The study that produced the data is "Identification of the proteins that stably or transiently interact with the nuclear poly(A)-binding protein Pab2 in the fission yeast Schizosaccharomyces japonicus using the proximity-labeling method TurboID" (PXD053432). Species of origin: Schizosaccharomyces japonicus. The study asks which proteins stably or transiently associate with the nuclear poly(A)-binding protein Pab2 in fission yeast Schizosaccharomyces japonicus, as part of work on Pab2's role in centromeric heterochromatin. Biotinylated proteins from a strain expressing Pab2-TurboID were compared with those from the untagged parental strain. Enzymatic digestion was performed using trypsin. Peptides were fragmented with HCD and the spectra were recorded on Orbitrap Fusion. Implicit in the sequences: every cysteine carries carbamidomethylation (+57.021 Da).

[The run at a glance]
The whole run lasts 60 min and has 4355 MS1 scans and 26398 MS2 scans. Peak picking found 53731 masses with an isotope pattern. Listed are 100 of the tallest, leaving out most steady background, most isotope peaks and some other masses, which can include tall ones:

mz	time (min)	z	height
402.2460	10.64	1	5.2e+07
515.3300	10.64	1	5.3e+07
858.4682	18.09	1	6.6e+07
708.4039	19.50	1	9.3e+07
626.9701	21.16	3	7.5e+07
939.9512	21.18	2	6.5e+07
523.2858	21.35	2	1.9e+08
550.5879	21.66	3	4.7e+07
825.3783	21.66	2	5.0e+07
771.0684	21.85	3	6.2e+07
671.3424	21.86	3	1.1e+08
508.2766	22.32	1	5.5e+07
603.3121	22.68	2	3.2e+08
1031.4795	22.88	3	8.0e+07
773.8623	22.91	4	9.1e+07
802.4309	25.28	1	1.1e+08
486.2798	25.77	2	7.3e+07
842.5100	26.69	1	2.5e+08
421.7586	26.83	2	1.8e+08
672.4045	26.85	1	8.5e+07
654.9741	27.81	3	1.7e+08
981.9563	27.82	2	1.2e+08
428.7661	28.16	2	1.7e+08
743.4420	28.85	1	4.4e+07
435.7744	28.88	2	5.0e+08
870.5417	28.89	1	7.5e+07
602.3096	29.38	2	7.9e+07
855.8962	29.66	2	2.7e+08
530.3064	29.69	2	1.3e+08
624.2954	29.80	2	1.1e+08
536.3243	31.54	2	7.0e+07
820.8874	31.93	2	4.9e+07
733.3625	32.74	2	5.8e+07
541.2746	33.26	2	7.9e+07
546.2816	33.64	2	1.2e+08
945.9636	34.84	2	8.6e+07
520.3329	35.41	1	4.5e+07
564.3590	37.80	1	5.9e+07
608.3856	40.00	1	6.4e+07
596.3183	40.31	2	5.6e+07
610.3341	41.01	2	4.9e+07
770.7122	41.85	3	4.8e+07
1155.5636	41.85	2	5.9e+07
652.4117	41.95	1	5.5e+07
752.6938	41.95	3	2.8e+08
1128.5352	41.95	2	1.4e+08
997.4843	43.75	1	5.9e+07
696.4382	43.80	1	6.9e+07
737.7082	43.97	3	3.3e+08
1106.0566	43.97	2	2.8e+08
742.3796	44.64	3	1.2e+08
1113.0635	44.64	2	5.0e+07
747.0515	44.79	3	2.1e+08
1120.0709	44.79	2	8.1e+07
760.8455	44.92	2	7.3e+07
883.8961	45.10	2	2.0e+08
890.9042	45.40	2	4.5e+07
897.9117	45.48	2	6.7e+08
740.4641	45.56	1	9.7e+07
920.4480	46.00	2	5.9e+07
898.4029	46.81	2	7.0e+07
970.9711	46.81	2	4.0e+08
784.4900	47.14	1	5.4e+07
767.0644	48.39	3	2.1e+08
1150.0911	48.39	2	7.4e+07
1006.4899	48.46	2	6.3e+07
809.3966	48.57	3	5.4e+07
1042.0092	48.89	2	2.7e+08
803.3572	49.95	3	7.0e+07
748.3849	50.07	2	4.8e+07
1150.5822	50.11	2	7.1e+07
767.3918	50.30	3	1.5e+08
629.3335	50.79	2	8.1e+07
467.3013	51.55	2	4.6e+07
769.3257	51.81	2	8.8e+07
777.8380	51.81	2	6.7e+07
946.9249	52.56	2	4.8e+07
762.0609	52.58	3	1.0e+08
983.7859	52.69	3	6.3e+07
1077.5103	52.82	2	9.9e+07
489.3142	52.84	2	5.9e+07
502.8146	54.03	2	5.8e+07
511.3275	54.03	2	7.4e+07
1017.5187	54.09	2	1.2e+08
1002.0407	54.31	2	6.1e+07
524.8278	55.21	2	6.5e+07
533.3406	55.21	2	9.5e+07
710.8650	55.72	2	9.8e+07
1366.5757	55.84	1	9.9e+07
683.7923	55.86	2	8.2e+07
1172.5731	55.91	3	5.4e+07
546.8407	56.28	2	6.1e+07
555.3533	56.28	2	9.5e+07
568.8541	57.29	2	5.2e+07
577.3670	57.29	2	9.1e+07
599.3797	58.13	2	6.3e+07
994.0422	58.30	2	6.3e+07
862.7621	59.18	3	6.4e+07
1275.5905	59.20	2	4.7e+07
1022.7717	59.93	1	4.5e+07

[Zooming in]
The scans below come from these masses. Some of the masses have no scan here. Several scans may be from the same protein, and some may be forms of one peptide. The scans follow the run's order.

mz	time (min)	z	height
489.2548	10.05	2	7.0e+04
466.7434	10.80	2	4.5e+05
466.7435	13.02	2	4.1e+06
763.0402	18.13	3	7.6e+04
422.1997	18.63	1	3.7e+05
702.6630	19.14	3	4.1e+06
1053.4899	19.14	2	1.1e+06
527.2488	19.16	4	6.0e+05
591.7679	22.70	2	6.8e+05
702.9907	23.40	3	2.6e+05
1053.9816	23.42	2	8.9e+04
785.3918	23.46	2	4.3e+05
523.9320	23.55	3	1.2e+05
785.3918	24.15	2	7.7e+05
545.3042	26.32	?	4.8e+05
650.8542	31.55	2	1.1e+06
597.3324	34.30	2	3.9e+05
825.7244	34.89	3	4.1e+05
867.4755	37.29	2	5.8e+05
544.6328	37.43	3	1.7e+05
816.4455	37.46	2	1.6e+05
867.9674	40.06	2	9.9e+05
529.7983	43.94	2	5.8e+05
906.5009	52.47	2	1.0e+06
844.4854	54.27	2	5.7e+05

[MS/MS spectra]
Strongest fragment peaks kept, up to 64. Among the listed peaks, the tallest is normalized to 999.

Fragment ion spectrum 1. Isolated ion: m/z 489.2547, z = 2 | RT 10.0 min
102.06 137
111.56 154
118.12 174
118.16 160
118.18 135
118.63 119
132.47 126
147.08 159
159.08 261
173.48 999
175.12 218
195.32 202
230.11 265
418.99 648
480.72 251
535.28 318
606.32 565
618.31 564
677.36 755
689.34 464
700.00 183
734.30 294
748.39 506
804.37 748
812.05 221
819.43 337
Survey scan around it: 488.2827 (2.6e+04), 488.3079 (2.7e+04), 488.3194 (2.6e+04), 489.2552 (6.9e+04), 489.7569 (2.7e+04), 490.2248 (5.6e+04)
Peptide candidates:
- SAAAAATATSR 0.99
Protein: Branched-chain-amino-acid aminotransferase (eca39, B6K620)
Fragment annotation:
  159.08 b2
  175.12 y1
  230.11 b3
  535.28 y5
  606.32 y6
  677.36 y7
  748.39 y8
  819.43 y9

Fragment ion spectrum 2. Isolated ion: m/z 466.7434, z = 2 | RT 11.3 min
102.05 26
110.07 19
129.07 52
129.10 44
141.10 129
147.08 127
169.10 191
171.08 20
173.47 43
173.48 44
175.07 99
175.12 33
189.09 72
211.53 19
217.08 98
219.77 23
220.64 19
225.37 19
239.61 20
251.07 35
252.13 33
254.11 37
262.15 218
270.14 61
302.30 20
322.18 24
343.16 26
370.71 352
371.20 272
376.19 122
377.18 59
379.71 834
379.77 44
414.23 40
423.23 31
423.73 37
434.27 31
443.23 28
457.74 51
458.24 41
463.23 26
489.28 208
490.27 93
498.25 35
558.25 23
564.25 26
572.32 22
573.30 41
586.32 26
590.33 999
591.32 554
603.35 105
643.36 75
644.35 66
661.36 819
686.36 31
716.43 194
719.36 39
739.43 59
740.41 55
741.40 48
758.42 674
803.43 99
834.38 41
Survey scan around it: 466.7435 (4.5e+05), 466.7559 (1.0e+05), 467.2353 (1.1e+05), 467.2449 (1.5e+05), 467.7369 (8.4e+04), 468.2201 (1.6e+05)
Peptide candidates:
- QSLDNLSR 0.45
Protein: Meiotic recombination protein (rss1, B6JYL4), if the peptide is right
Fragment annotation:
  175.12 y1
  262.15 y2
  457.74 prec-H2O++
  489.28 y4
  558.25 b5

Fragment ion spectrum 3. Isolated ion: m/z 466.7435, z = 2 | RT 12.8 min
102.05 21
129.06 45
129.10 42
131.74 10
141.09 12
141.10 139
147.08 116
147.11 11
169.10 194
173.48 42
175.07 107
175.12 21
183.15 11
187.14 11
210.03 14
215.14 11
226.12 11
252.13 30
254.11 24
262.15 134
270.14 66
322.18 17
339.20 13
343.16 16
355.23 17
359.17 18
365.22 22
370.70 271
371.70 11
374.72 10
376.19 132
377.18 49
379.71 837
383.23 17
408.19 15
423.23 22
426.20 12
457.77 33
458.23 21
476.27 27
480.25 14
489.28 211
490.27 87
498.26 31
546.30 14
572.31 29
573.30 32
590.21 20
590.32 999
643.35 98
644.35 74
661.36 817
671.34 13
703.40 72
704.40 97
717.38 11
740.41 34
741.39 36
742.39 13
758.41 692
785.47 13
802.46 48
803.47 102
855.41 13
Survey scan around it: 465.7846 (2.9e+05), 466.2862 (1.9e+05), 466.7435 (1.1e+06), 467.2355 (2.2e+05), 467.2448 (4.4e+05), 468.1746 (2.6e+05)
Peptide candidates:
- QSLDNLSR 0.45
- QSLDLNSR 0.05
The peaks leave doubt about the order of one residue pair.
Protein: Meiotic recombination protein (rss1, B6JYL4), if the peptide is right
Fragment annotation, taking the likeliest candidate:
  175.12 y1
  262.15 y2
  426.20 b4-H2O
  458.23 prec-NH3++
  489.28 y4
  671.34 b6
  717.38 y6

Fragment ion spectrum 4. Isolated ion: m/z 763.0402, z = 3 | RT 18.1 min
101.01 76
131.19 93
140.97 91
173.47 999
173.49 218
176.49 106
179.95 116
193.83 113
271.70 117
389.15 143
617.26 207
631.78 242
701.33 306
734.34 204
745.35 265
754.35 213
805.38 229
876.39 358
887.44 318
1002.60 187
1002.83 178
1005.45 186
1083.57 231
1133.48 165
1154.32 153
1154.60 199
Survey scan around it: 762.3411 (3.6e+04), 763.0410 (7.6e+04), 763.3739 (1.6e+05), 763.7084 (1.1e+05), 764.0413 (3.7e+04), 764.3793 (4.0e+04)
Peptide candidates:
- KPAASTTTEPVAQEAAQDNTEK 0.90
Protein: Ataxin-2 (ath1, B6K0C3)
Fragment annotation:
  734.34 y6
  805.38 y7
  876.39 y8
  887.44 b9
  1005.45 y9
  1083.57 b11
  1154.60 b12

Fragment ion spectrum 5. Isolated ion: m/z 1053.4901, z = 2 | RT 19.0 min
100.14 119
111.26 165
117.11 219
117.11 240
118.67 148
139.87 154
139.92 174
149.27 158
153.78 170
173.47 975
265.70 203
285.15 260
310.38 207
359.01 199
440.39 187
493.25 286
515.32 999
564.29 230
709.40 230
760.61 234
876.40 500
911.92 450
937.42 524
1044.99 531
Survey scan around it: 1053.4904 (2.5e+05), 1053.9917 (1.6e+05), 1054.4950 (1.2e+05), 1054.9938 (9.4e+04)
Peptide candidates:
- NAVAHADEEETSEAHPLASK 0.90
Protein: Ataxin-2 (ath1, B6K0C3)
Fragment annotation:
  285.15 b3
  493.25 b5
  515.32 y5
  564.29 b6
  937.42 b9
  1044.99 prec-NH3++

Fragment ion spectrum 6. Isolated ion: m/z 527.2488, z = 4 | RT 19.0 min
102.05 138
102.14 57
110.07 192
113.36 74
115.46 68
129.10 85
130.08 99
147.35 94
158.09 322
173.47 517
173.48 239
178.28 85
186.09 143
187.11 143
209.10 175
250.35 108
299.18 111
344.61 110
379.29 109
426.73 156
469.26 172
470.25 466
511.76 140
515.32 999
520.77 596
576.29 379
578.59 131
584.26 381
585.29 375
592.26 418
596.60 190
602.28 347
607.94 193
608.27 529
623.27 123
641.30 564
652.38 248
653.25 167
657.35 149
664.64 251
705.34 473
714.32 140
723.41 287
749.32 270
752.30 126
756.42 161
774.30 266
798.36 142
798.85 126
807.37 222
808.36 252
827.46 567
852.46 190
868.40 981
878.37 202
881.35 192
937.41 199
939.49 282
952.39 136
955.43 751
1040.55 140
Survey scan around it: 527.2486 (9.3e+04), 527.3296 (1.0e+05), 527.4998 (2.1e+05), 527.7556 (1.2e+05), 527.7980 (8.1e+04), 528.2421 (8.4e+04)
Peptide candidates:
- NAVAHADEEETSEAHPLASK 0.99
Protein: Ataxin-2 (ath1, B6K0C3)
Fragment annotation:
  102.05 imm. E
  110.07 imm. H
  129.10 y1-H2O
  130.08 y1-NH3
  158.09 a2
  186.09 b2
  426.73 y8++
  470.25 y9++
  511.76 y10-H2O++
  515.32 y5
  520.77 y10++
  576.29 y11-H2O++
  584.26 y16+++
  585.29 y11++
  607.94 y17+++
  641.30 y12-NH3++
  652.38 y6
  664.64 y19+++
  705.34 y13-H2O++
  723.41 y7
  798.36 y15-H2O++
  798.85 y15-NH3++
  807.37 y15++
  808.36 b8
  852.46 y8
  937.41 b9
  939.49 y9
  1040.55 y10

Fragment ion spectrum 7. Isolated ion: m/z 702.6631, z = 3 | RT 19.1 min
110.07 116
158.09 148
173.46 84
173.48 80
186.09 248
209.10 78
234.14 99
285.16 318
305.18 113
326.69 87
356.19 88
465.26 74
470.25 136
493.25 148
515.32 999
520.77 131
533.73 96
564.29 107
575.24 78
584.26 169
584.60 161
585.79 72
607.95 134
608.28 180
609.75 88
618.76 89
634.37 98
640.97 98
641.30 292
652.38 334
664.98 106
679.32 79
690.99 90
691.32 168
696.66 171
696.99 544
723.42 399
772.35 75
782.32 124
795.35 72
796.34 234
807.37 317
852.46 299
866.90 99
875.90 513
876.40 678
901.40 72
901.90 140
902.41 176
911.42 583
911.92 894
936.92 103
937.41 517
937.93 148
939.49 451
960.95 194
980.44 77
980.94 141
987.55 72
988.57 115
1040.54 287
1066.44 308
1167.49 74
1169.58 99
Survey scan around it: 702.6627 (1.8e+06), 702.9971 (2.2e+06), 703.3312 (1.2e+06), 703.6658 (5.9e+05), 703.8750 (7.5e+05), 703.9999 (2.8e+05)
Same neutral mass as scan 6, at another charge and at about the same time. Shared peaks include scan 6's y7, y8, y9, y9++, y10, y10++, y15++ and y17+++.
Peptide candidates:
- NAVAHADEEETSEAHPLASK 0.99
Protein: Ataxin-2 (ath1, B6K0C3)
Fragment annotation:
  110.07 imm. H
  158.09 a2
  186.09 b2
  209.10 int(AH)
  234.14 y2
  285.16 b3
  305.18 y3
  326.69 y6++
  356.19 b4
  465.26 a5
  470.25 y9++
  493.25 b5
  515.32 y5
  520.77 y10++
  533.73 b10++
  564.29 b6
  575.24 b11-H2O++
  607.95 y17+++
  608.28 y17+++ 13C
  618.76 b12-H2O++
  634.37 y6-H2O
  640.97 y18+++
  641.30 y12-NH3++
  652.38 y6
  679.32 b7
  696.66 prec-H2O+++
  696.99 prec-NH3+++
  723.42 y7
  796.34 b15++
  807.37 y15++
  852.46 y8
  866.90 y16-H2O++
  875.90 y16++
  876.40 y16++ 13C
  901.40 b17++
  901.90 b17++ 13C
  902.41 y17-H2O++
  911.42 y17++
  911.92 y17++ 13C
  936.92 b18++
  937.41 b9
  939.49 y9
  960.95 y18++
  980.44 b19++
  980.94 b19++ 13C
  1040.54 y10
  1066.44 b10
  1167.49 b11
  1169.58 y11

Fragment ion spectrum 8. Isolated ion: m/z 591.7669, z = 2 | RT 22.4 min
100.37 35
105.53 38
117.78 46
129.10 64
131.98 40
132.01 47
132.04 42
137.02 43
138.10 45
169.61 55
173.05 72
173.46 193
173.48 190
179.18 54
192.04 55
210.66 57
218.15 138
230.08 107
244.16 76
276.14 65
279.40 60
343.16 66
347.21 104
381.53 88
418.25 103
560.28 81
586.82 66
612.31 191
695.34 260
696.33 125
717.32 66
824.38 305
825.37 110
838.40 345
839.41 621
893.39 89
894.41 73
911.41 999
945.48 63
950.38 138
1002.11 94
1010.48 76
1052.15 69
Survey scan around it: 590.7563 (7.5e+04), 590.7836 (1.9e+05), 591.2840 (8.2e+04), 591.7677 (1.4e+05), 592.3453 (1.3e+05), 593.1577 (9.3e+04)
Peptide candidates:
- GDVSEDFNATK 0.90
Protein: Ataxin-2 (ath1, B6K0C3)
Fragment annotation:
  129.10 y1-H2O
  173.05 b2
  695.34 y6
  824.38 y7
  911.41 y8
  1010.48 y9

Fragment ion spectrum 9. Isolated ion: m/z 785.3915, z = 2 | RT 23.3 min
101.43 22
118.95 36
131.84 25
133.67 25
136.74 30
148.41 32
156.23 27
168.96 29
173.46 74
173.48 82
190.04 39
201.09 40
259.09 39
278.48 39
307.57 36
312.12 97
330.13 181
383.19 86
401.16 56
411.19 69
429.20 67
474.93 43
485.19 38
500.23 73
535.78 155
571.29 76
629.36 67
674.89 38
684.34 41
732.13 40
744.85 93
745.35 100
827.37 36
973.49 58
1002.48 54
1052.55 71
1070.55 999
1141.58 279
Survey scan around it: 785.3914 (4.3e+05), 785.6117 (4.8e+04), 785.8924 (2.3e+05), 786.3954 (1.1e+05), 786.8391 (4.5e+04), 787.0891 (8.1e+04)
Peptide candidates:
- EEAVAPGTADVGAASPK 0.90
Protein: Ataxin-2 (ath1, B6K0C3)
Fragment annotation:
  201.09 int(EA)
  259.09 b2
  312.12 b3-H2O
  330.13 b3
  411.19 b4-H2O
  429.20 b4
  500.23 b5
  535.78 y12++
  571.29 y13++
  629.36 y7
  973.49 y11
  1052.55 y12-H2O
  1070.55 y12
  1141.58 y13

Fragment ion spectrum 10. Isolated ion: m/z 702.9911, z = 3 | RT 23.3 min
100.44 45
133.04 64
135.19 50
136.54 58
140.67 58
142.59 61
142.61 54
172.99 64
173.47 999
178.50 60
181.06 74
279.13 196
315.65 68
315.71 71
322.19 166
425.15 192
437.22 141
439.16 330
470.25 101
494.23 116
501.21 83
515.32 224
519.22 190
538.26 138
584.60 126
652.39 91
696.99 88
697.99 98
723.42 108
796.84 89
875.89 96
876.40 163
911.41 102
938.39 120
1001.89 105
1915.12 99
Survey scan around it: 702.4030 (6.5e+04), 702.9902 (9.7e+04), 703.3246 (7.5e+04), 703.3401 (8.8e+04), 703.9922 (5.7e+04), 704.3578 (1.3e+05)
Against scan 7, the neutral mass is about 0.98 Da heavier. Recurring here: that scan's y5, y6, y7, y9++, y16++ and y17++. Moved by the same mass, divided by the ion's charge: scan 7's b5 to 494.23, b9 to 938.39, b15++ to 796.84.
Peptide candidates:
- N(+0.98)AVAHADEEETSEAHPLASK 0.85
Protein: Ataxin-2 (ath1, B6K0C3)
Fragment annotation:
  470.25 y9++
  494.23 b5
  515.32 y5
  652.39 y6
  696.99 prec-H2O+++
  723.42 y7
  796.84 b15++
  875.89 y16++
  911.41 y17++
  938.39 b9

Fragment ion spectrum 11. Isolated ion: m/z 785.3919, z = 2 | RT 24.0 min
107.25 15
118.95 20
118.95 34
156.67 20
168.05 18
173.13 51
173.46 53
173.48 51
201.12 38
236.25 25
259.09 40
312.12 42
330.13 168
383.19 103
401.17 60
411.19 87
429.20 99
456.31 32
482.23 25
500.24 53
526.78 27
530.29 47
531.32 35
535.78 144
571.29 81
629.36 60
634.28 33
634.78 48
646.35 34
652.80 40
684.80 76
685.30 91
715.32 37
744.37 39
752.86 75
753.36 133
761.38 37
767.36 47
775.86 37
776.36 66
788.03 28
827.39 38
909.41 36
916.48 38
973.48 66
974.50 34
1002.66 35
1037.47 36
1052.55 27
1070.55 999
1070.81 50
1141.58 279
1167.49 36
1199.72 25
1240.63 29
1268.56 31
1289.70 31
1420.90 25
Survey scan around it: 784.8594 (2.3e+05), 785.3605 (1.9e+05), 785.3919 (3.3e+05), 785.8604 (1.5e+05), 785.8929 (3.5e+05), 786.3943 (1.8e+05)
The same precursor as scan 9. The peaks in common include that scan's b4, b5, y7, y11, y12, y12++, y13 and y13++.
Peptide candidates:
- EEAVAPGTADVGAASPK 0.99
Protein: Ataxin-2 (ath1, B6K0C3)
Fragment annotation:
  259.09 b2
  312.12 b3-H2O
  330.13 b3
  411.19 b4-H2O
  429.20 b4
  482.23 b5-H2O
  500.24 b5
  526.78 y12-H2O++
  530.29 y6
  535.78 y12++
  571.29 y13++
  629.36 y7
  916.48 y10
  973.48 y11
  1052.55 y12-H2O
  1070.55 y12
  1141.58 y13
  1240.63 y14

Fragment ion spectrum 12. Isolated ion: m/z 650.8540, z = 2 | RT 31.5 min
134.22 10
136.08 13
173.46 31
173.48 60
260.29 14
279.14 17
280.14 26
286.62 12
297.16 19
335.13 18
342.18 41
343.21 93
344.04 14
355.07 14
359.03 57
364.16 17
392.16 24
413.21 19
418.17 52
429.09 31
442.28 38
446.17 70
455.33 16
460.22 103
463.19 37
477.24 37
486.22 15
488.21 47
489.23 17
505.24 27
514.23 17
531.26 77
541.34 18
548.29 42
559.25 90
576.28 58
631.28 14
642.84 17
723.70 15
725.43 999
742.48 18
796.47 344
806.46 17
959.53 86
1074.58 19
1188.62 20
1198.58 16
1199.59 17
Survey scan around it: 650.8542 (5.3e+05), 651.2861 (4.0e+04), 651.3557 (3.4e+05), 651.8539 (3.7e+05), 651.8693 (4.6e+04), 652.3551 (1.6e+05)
Peptide candidates:
- LGGNYAPSVVPAR 0.99
Protein: Branched-chain-amino-acid aminotransferase (eca39, B6K620)
Fragment annotation:
  136.08 imm. Y
  335.13 int(GNY)
  342.18 b4
  343.21 y3
  392.16 int(GGNY)
  442.28 y4
  477.24 a5
  488.21 b5-NH3
  505.24 b5
  541.34 y5
  548.29 a6
  559.25 b6-NH3
  576.28 b6
  725.43 y7
  796.47 y8
  959.53 y9

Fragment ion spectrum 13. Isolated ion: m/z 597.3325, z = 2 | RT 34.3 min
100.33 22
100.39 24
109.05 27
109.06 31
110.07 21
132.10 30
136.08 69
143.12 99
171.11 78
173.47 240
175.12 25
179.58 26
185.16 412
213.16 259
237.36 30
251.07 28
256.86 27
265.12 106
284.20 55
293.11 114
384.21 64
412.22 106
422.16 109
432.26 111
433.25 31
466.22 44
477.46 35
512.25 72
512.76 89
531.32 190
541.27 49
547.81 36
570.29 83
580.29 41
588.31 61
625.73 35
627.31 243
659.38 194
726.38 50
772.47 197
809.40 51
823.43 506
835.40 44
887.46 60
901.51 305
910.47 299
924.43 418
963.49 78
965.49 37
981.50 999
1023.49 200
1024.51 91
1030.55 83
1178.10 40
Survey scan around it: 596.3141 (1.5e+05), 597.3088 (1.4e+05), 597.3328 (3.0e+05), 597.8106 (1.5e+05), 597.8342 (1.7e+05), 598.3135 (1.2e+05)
Peptide candidates:
- VIASPVGPYYK 0.99
Protein: Branched-chain-amino-acid aminotransferase (eca39, B6K620)
Fragment annotation:
  136.08 imm. Y
  185.16 a2
  213.16 b2
  284.20 b3
  412.22 y7++
  570.29 y4
  627.31 y5
  726.38 y6
  823.43 y7
  910.47 y8
  963.49 y9-H2O
  981.50 y9

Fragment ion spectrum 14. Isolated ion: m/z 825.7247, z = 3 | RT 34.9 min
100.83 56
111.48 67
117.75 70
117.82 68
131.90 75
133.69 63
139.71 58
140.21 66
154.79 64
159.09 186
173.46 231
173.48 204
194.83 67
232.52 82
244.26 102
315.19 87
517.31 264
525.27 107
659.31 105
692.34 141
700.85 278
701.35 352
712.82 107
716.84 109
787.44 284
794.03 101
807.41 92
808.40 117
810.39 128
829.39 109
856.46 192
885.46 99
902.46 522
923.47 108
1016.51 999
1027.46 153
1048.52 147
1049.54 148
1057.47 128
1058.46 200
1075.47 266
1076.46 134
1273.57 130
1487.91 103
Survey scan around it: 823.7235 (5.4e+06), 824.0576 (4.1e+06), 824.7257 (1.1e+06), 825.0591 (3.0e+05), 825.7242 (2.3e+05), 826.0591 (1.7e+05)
Peptide candidates:
- EASEKPSVCSPTWNN(+0.98)GNVTLQR 0.90
Protein: Ataxin-2 (ath1, B6K0C3)
Fragment annotation:
  159.09 imm. W
  517.31 y4
  692.34 y12-NH3++
  700.85 y12++
  701.35 y12++ 13C
  787.44 y7
  810.39 b8-H2O
  885.46 y8-NH3
  902.46 y8
  1016.51 y9
  1057.47 b10-H2O
  1058.46 b10-NH3
  1075.47 b10
  1273.57 b12

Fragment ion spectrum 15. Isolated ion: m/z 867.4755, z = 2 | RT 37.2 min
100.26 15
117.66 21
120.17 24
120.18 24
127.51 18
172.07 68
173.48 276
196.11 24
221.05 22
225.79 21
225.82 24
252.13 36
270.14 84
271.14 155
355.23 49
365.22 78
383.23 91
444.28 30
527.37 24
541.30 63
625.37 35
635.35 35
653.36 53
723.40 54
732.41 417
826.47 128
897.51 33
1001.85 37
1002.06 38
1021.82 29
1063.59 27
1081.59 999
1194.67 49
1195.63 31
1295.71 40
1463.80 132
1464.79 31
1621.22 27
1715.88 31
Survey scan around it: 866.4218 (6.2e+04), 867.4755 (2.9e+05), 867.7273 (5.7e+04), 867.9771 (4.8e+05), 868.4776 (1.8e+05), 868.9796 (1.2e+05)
Peptide candidates:
- NGVPATIPSAPSPTPLSK 0.90
Protein: Ataxin-2 (ath1, B6K0C3)
Fragment annotation:
  172.07 b2
  252.13 int(PAT-H2O)
  270.14 int(PAT)
  271.14 b3
  383.23 int(PATI)
  444.28 y4
  541.30 y11++
  625.37 a7
  635.35 b7-H2O
  653.36 b7
  723.40 y15-H2O++
  732.41 y15++
  826.47 y8
  897.51 y9
  1081.59 y11
  1194.67 y12
  1295.71 y13
  1463.80 y15

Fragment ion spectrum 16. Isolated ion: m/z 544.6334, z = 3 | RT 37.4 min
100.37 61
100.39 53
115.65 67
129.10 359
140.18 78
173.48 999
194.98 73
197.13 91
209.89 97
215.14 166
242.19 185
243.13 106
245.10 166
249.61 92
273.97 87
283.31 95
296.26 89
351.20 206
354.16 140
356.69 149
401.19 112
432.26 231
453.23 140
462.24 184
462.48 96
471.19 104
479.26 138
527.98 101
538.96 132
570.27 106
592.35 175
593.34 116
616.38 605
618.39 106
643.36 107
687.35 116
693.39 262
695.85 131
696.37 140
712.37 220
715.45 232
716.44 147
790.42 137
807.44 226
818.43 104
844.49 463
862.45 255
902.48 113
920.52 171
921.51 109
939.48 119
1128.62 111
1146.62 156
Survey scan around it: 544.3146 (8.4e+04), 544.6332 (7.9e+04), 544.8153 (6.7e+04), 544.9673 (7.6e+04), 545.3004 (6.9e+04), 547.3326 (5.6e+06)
Peptide candidates:
- LKPM(+15.99)PELNTLQFGK 0.99
Protein: Branched-chain-amino-acid aminotransferase (eca39, B6K620)
Fragment annotation:
  129.10 y1-H2O
  242.19 b2
  351.20 y3
  356.69 b6++
  462.24 y4-NH3
  471.19 int(PM(+15.99)PE)
  479.26 y4
  538.96 prec-NH3+++
  592.35 y5
  687.35 y12-NH3++
  693.39 y6
  695.85 y12++
  712.37 b6
  790.42 y7-NH3
  807.44 y7
  920.52 y8
  939.48 b8
  1128.62 y10-H2O
  1146.62 y10

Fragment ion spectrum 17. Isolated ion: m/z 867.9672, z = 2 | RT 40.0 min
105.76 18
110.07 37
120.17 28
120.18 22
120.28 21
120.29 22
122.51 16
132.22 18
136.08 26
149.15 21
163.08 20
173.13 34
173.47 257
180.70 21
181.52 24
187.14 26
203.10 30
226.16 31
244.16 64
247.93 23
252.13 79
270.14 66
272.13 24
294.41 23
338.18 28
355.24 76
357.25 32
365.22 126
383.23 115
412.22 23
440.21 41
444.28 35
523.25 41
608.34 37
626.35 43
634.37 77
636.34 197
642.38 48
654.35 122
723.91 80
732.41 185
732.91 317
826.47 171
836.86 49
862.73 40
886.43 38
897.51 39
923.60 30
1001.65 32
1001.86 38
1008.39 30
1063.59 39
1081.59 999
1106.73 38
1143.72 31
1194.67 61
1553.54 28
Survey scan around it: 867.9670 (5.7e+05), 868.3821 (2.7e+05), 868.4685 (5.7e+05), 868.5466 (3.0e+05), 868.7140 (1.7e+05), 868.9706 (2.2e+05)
Against scan 15, the neutral mass is about 0.98 Da heavier. Shared peaks include that scan's y4, y8, y9, y11, y12 and y15++. Moved by the same mass: scan 15's b7 to 654.35.
Peptide candidates:
- N(+0.98)GVPATIPSAPSPTPLSK 0.90
Protein: Ataxin-2 (ath1, B6K0C3)
Fragment annotation:
  252.13 int(PAT-H2O)
  270.14 int(PAT)
  383.23 int(PATI)
  412.22 a5
  440.21 b5
  444.28 y4
  523.25 b6-H2O
  626.35 a7
  636.34 b7-H2O
  642.38 y6
  654.35 b7
  732.41 y15++
  732.91 y15++ 13C
  826.47 y8
  897.51 y9
  1063.59 y11-H2O
  1081.59 y11
  1194.67 y12

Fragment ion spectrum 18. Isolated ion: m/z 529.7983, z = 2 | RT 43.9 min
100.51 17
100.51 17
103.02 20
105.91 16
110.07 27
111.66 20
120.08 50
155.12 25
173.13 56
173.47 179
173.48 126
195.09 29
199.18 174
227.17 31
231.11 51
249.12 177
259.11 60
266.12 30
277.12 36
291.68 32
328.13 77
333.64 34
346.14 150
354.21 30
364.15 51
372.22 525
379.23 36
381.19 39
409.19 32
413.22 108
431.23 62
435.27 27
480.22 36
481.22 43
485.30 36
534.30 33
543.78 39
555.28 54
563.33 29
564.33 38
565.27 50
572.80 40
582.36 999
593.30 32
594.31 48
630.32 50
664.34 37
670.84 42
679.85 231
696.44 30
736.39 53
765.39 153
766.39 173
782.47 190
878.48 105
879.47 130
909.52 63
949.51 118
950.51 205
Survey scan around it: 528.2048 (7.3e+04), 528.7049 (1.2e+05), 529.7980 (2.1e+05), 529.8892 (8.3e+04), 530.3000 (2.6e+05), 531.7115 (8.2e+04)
Peptide candidates:
- EFSIPLPAGK 0.99
Protein: Branched-chain-amino-acid aminotransferase (eca39, B6K620)
Fragment annotation:
  120.08 imm. F
  249.12 a2
  259.11 b2-H2O
  277.12 b2
  291.68 y6++
  346.14 b3-H2O
  354.21 y4-H2O
  364.15 b3
  372.22 y4
  379.23 int(PLPA)
  485.30 y5
  582.36 y6
  782.47 y8
Further peaks fit a co-eluting peptide: LIVDGHAITVFNER/3 at m/z 528.62, with b2 227.17, y4 565.27, y5 664.34, y6 765.39, y7 878.48, y8 949.51

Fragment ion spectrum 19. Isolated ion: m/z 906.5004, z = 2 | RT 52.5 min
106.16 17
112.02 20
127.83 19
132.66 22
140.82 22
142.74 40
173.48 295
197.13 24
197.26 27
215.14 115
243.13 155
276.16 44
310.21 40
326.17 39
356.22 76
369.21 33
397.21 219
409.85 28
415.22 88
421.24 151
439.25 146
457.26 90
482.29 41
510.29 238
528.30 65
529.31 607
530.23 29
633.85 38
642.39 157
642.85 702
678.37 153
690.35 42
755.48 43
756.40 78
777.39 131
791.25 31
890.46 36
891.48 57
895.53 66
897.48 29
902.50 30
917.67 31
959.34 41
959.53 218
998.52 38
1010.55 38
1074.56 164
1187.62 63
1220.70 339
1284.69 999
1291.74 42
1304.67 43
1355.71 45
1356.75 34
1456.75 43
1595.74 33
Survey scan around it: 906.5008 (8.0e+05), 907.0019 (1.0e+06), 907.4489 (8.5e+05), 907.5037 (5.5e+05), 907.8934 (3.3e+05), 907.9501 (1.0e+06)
Peptide candidates:
- EIITAPLDGM(+15.99)ILPGVTR 0.99
Protein: Branched-chain-amino-acid aminotransferase (eca39, B6K620)
Fragment annotation:
  215.14 a2
  243.13 b2
  276.16 y2
  326.17 int(PLD)
  356.22 b3
  397.21 int(APLD)
  439.25 b4-H2O
  457.26 b4
  510.29 b5-H2O
  528.30 b5
  529.31 y5
  530.23 int(PLDGM(+15.99))
  633.85 y12-H2O++
  642.39 y6
  642.85 y12++
  678.37 y13++
  755.48 y7
  895.53 y9-CH4SO
  959.53 y9
  1010.55 y10-CH4SO
  1074.56 y10
  1220.70 y12-CH4SO
  1284.69 y12
  1291.74 y13-CH4SO

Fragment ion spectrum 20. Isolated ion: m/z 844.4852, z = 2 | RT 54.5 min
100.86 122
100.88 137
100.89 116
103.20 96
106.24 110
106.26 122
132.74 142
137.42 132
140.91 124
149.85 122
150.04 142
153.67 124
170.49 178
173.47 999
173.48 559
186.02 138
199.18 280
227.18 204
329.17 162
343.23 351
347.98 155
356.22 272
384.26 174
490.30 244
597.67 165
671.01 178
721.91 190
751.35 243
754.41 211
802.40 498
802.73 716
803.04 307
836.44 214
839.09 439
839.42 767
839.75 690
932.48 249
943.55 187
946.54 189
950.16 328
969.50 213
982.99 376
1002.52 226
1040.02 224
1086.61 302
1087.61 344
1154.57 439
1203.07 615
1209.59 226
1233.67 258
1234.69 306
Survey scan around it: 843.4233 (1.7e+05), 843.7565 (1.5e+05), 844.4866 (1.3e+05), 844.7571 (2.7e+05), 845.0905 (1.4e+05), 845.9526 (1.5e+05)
Peptide candidates:
- LLEVFGSGTAALVSPVK 0.90
Protein: Branched-chain-amino-acid aminotransferase (eca39, B6K620)
Fragment annotation:
  199.18 a2
  227.18 b2
  343.23 y3
  356.22 b3
  1086.61 y12
  1087.61 y12 13C
  1233.67 y13

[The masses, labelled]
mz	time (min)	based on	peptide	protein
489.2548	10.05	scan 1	SAAAAATATSR	eca39
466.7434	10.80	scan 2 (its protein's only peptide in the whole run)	QSLDNLSR (only a guess)	rss1, if the peptide is right (rests on one peptide)
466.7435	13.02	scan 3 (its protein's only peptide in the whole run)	QSLDNLSR (only a guess)	rss1, if the peptide is right (rests on one peptide)
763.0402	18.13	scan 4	KPAASTTTEPVAQEAAQDNTEK	ath1
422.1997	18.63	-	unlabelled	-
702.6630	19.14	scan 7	NAVAHADEEETSEAHPLASK	ath1
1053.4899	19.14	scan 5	NAVAHADEEETSEAHPLASK	ath1
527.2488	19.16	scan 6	NAVAHADEEETSEAHPLASK	ath1
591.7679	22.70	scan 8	GDVSEDFNATK	ath1
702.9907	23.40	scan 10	N(+0.98)AVAHADEEETSEAHPLASK	ath1
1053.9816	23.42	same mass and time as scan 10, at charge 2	N(+0.98)AVAHADEEETSEAHPLASK	ath1
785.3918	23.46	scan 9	EEAVAPGTADVGAASPK	ath1
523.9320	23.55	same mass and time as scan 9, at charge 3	EEAVAPGTADVGAASPK	ath1
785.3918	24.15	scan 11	EEAVAPGTADVGAASPK	ath1
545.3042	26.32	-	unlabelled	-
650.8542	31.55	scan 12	LGGNYAPSVVPAR	eca39
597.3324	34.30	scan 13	VIASPVGPYYK	eca39
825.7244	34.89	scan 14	EASEKPSVCSPTWNN(+0.98)GNVTLQR	ath1
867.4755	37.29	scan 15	NGVPATIPSAPSPTPLSK	ath1
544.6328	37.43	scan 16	LKPM(+15.99)PELNTLQFGK	eca39
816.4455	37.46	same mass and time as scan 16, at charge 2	LKPM(+15.99)PELNTLQFGK	eca39
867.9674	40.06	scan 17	N(+0.98)GVPATIPSAPSPTPLSK	ath1
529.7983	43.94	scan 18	EFSIPLPAGK	eca39
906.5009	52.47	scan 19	EIITAPLDGM(+15.99)ILPGVTR	eca39
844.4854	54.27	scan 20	LLEVFGSGTAALVSPVK	eca39

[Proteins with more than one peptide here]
- Scans 1, 12, 13, 16, 18, 19 and 20: 7 peptides of Branched-chain-amino-acid aminotransferase (eca39, B6K620). These scans cover residues 26-36, 53-66, 200-210, 237-249, 289-305, 342-358 and 366-375 of its 407 residues.
- Scans 4, 5, 6, 7, 8, 9, 10, 11, 14, 15 and 17: 6 peptides of Ataxin-2 (ath1, B6K0C3). These scans cover residues 405-463, 477-494, 589-599 and 608-629 of its 916 residues.